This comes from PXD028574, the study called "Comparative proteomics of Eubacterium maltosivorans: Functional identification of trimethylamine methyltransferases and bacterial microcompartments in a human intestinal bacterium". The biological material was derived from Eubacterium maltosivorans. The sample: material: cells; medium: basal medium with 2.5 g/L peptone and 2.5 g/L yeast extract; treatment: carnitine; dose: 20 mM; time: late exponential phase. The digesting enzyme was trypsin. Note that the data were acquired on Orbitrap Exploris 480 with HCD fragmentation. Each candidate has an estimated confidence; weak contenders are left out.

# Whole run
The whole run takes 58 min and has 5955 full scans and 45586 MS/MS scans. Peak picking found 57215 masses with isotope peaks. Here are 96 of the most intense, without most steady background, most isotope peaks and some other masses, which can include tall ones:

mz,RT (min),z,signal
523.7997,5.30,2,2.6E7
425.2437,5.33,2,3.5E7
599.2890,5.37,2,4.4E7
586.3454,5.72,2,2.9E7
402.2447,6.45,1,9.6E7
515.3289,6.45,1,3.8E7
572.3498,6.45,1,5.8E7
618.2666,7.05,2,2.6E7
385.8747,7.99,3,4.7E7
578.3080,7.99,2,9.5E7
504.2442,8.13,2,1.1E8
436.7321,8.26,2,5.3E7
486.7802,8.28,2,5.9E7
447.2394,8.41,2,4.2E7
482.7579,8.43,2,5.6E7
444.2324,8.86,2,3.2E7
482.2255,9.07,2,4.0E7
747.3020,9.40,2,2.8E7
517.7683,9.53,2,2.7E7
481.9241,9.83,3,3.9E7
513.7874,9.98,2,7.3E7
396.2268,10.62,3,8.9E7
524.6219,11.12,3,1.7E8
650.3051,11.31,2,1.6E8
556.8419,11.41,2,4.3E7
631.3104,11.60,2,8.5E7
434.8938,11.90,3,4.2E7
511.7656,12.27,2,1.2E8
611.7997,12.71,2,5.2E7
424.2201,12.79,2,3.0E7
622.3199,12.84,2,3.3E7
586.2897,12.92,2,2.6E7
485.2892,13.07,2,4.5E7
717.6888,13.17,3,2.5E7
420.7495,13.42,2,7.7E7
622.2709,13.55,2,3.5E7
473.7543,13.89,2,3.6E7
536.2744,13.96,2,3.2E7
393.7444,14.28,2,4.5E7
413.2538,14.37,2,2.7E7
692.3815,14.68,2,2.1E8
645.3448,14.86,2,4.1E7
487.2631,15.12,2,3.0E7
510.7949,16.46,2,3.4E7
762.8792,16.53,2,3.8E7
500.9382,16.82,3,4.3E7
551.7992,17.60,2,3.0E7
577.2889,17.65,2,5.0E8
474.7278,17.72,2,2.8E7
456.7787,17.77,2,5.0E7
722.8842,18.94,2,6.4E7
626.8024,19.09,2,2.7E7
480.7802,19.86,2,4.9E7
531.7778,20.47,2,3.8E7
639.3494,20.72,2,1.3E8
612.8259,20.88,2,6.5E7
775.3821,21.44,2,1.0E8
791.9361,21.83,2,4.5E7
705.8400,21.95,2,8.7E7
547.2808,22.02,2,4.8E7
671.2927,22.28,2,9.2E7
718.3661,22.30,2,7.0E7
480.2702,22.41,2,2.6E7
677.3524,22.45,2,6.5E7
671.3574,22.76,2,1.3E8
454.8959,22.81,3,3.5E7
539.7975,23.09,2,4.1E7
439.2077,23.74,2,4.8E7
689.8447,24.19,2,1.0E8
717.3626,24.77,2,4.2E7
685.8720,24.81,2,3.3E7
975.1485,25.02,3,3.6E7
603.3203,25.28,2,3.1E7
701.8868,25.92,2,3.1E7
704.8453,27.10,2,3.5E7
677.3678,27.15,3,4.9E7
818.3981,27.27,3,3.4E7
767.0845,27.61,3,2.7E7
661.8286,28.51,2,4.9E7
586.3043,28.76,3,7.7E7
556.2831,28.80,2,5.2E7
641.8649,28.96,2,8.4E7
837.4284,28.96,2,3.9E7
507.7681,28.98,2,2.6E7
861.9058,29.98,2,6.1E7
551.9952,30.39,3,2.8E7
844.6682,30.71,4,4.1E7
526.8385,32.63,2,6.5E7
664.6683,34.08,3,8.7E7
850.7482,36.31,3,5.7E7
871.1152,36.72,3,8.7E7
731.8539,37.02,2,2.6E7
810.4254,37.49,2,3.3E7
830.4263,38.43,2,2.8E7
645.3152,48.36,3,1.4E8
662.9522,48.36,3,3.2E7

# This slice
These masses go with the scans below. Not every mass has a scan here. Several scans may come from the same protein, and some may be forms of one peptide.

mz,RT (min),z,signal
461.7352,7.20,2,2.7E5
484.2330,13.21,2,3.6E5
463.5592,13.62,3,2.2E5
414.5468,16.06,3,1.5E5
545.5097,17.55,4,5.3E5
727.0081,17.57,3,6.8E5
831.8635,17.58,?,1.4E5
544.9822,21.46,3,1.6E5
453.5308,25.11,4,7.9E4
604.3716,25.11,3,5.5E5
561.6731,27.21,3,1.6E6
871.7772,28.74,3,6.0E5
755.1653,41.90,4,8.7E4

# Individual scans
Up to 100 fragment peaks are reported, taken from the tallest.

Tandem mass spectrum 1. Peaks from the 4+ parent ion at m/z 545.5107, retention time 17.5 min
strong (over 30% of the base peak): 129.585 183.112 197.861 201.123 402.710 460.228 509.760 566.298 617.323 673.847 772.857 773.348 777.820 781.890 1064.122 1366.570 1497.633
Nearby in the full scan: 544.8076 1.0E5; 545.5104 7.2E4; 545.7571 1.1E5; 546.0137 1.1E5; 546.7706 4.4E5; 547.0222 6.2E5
Best candidate: EVGCDLSENTIVDEKDEKR
How sure: high, 90%
Annotation: 402.710 y6^2+, 460.228 y7^2+, 509.760 y8^2+, 566.298 y9^2+, 673.847 y11^2+, 781.890 y13^2+, 201.123 a2

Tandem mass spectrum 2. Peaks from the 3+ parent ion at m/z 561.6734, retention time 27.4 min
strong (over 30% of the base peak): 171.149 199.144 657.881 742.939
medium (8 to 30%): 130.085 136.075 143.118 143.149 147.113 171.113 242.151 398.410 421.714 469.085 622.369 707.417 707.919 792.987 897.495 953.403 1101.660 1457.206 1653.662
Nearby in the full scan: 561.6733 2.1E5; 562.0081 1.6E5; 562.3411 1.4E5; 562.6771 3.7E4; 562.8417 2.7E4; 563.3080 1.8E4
Best candidate: VVAVAAAGDKVVLETIK
How sure: high, 90%
Annotation: 147.113 y1, 1101.660 y10, 622.369 y12^2+, 657.881 y13^2+, 707.417 y14^2+, 742.939 y15^2+, 199.144 b2, 130.085 y1-NH3, 171.149 a2, 143.118 int(VA-CO), 171.113 int(VA), 242.151 int(AVA), 707.919 y14^2+ isotope

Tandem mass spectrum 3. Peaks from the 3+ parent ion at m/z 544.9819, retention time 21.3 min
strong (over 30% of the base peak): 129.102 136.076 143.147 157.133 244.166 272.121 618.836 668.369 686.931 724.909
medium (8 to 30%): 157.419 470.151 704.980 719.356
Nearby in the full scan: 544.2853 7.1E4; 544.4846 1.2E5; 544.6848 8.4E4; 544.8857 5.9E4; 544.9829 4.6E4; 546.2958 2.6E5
Best candidate: AILVGDADKIKQYAK
How sure: low, 60%
Annotation: 618.836 y11^2+, 668.369 y12^2+, 724.909 y13^2+, 129.102 y1-H2O, 157.133 a2, 136.076 Y immonium

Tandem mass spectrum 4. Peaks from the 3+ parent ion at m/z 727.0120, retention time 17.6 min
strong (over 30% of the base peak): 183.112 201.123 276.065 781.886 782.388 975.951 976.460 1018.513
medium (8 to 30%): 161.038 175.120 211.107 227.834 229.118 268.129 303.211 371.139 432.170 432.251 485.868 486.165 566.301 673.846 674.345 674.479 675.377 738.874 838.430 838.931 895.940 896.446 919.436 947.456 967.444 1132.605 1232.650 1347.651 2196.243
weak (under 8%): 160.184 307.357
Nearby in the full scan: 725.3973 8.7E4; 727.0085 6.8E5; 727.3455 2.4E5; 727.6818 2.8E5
Same neutral mass as scan 1, in a different charge state and at about the same time. Shared peaks include scan 1's y9^2+, y11^2+ and y13^2+.
Best candidate: EVGCDLSENTIVDEKDEKR
How sure: very high, 99%
Annotation: 175.120 y1, 303.211 y2, 432.251 y3, 675.377 y5, 919.436 y7, 1018.513 y8, 566.301 y9^2+, 1232.650 y10, 673.846 y11^2+, 781.886 y13^2+, 838.430 y14^2+, 895.940 y15^2+, 947.456 y16^2+, 975.951 y17^2+, 229.118 b2, 967.444 y17-NH3^2+, 211.107 b2-H2O, 268.129 b3-H2O, 371.139 b4-H2O, 486.165 b5-H2O, 201.123 a2, 161.038 int(GC), 276.065 int(GCD), 432.170 int(SENT), 674.345 y11^2+ isotope, 782.388 y13^2+ isotope, 896.446 y15^2+ isotope, 976.460 y17^2+ isotope

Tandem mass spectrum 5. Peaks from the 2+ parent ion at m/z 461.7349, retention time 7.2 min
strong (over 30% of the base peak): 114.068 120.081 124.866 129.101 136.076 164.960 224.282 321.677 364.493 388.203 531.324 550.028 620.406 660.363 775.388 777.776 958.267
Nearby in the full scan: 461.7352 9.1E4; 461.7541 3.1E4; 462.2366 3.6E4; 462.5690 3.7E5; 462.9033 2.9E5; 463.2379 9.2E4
Best candidate: FDEIKDR
How sure: high, 95%
Annotation: 531.324 y4, 660.363 y5, 775.388 y6, 388.203 y6^2+, 321.677 y5-H2O^2+, 120.081 F immonium

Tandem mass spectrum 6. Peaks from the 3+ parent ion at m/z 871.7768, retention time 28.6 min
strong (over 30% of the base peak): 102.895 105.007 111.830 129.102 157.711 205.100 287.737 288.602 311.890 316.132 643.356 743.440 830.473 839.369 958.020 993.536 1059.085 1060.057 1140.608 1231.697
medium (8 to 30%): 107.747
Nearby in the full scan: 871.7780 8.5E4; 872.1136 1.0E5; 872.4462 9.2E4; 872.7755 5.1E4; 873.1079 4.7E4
Best candidate: TMTYMAGAQSGAVIMGTAKPAVLTSR
How sure: low, 60%
Annotation: 743.440 y7, 1231.697 y12, 958.020 y20^2+, 993.536 y21^2+, 1140.608 y23^2+, 316.132 b3-H2O, 205.100 a2

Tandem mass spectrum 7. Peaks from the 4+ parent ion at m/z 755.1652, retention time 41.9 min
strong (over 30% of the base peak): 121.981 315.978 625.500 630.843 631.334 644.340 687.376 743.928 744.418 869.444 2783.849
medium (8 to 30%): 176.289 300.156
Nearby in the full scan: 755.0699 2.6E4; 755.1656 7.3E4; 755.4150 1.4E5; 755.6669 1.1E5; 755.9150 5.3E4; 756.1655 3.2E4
Best candidate: HKGVISPVAGQADILLMPNLQAGNIFWK
How sure: low, 60%
Annotation: 644.340 y11^2+, 630.843 b13^2+, 687.376 b14^2+, 743.928 b15^2+, 300.156 int(ADI)

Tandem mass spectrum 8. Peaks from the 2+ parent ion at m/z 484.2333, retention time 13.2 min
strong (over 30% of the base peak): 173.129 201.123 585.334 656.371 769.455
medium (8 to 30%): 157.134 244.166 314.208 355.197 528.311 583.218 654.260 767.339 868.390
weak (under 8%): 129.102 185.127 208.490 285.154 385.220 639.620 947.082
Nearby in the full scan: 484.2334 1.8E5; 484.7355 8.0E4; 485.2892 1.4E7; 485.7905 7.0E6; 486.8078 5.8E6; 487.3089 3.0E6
Best candidate: VTLACTECK
How sure: very high, 99%
Annotation: 583.218 y5, 654.260 y6, 767.339 y7, 868.390 y8, 201.123 b2, 314.208 b3, 129.102 y1-H2O, 173.129 a2, 157.134 int(LA-CO), 185.127 int(LA)

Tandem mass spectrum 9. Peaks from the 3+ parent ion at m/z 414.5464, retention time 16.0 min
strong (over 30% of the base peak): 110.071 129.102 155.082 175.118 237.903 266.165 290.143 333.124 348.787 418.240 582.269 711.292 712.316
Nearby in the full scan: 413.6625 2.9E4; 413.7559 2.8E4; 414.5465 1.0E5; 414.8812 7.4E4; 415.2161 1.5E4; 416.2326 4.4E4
Best candidate: YRFDEIKDR
How sure: high, 95%
Annotation: 175.118 y1, 290.143 y2, 418.240 y3, 266.165 y4^2+, 582.269 b4

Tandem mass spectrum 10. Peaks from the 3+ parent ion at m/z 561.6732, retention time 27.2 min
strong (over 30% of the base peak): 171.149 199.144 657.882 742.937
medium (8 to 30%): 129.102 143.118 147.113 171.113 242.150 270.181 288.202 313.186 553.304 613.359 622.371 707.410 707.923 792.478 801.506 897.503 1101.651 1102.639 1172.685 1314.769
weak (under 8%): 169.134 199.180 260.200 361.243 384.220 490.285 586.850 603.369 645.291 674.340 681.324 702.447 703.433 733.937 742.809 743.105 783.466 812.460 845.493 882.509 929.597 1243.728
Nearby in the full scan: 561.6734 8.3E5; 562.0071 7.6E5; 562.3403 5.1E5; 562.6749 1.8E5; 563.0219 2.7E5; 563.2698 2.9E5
Same precursor as scan 2 and at about the same time. The peaks in common include scan 2's b2, y1, y10, y12^2+, y13^2+, y14^2+ and y15^2+.
Best candidate: VVAVAAAGDKVVLETIK
How sure: very high, 99%
Annotation: 147.113 y1, 260.200 y2, 361.243 y3, 490.285 y4, 603.369 y5, 702.447 y6, 801.506 y7, 929.597 y8, 1101.651 y10, 1172.685 y11, 586.850 y11^2+, 1243.728 y12, 622.371 y12^2+, 1314.769 y13, 657.882 y13^2+, 707.410 y14^2+, 742.937 y15^2+, 792.478 y16^2+, 199.144 b2, 270.181 b3, 882.509 b10, 129.102 y1-H2O, 613.359 y12-H2O^2+, 733.937 y15-H2O^2+, 783.466 y16-H2O^2+, 171.149 a2, 143.118 int(VA-CO), 171.113 int(VA), 242.150 int(AVA), 313.186 int(AVAA)

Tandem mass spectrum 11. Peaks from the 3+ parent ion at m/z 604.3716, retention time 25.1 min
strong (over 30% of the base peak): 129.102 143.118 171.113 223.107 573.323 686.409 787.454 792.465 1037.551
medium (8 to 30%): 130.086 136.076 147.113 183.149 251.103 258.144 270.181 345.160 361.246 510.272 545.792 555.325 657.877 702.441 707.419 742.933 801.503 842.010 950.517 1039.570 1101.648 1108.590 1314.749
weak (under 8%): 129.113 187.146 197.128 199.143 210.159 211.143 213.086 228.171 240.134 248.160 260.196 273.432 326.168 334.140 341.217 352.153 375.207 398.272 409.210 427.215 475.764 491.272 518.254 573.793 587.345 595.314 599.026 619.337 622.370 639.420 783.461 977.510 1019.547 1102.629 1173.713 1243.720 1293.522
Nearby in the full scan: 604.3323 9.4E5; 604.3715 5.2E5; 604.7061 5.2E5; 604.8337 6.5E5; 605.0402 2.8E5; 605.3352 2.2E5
Relative to scan 2, this peptide measures about 128.09 Da heavier. Shared peaks include scan 2's y1, y10, y12^2+, y13^2+, y14^2+ and y15^2+.
Best candidate: KVVAVAAAGDKVVLETIK
How sure: very high, 99%
Annotation: 147.113 y1, 260.196 y2, 361.246 y3, 702.441 y6, 801.503 y7, 1101.648 y10, 1243.720 y12, 622.370 y12^2+, 1314.749 y13, 657.877 y13^2+, 707.419 y14^2+, 742.933 y15^2+, 792.465 y16^2+, 842.010 y17^2+, 228.171 b2, 398.272 b4, 639.420 b7, 129.102 y1-H2O, 130.086 y1-NH3, 783.461 y16-H2O^2+, 210.159 b2-H2O, 211.143 b2-NH3, 270.181 int(VVA), 341.217 int(VAVA)
Probable co-eluting peptide: VASYTLPDLTK, charge 2, m/z 604.33; its peaks: 171.113 b2, 248.160 y2, 258.144 b3, 573.323 y5, 686.409 y6, 787.454 y7, 950.517 y8, 1037.551 y9, 1108.590 y10

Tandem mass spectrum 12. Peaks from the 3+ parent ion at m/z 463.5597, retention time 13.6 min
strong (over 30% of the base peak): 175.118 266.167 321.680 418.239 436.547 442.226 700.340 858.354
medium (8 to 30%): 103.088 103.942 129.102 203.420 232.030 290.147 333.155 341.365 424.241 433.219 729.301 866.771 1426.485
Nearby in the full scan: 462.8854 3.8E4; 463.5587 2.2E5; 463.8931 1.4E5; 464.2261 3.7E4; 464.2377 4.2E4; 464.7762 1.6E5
Compared with scan 9, this peptide measures about 147.04 Da heavier. The peaks in common include that scan's y1, y2, y3 and y4^2+. Moved by the same mass: that scan's b4 to 729.301 (b5 here).
Best candidate: M(ox)YRFDEIKDR
How sure: very high, 99%
Annotation: 175.118 y1, 290.147 y2, 418.239 y3, 266.167 y4^2+, 729.301 b5, 858.354 b6, 321.680 y5-H2O^2+, 442.226 p-CH4SO^3+

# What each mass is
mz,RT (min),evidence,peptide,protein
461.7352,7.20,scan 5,FDEIKDR,Phosphate butyryltransferase (A0A4P9CBH7)
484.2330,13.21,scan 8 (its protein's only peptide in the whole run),VTLACTECK,rpmG (rests on one peptide)
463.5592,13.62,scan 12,M(ox)YRFDEIKDR,Phosphate butyryltransferase (A0A4P9CBH7)
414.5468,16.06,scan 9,YRFDEIKDR,Phosphate butyryltransferase (A0A4P9CBH7)
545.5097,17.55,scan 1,EVGCDLSENTIVDEKDEKR,Phosphate butyryltransferase (A0A4P9CBH7)
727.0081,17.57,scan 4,EVGCDLSENTIVDEKDEKR,Phosphate butyryltransferase (A0A4P9CBH7)
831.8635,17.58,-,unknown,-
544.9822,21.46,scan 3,AILVGDADKIKQYAK (uncertain),"Phosphate butyryltransferase (A0A4P9CBH7), if the peptide is right"
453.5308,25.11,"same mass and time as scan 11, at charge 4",KVVAVAAAGDKVVLETIK,Phosphate butyryltransferase (A0A4P9CBH7)
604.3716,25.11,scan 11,KVVAVAAAGDKVVLETIK,Phosphate butyryltransferase (A0A4P9CBH7)
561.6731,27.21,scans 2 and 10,VVAVAAAGDKVVLETIK,Phosphate butyryltransferase (A0A4P9CBH7)
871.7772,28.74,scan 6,TMTYMAGAQSGAVIMGTAKPAVLTSR (uncertain),"Phosphate butyryltransferase (A0A4P9CBH7), if the peptide is right"
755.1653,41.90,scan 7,HKGVISPVAGQADILLMPNLQAGNIFWK (uncertain),"Phosphate butyryltransferase (A0A4P9CBH7), if the peptide is right"

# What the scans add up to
- Scans 1, 2, 4, 5, 9, 10, 11 and 12: 6 peptides of Phosphate butyryltransferase (CPZ25_017115, A0A4P9CBH7). These scans cover residues 1-10, 20-37 and 62-80 of its 304 residues. Scans 3, 6 and 7 may belong here too.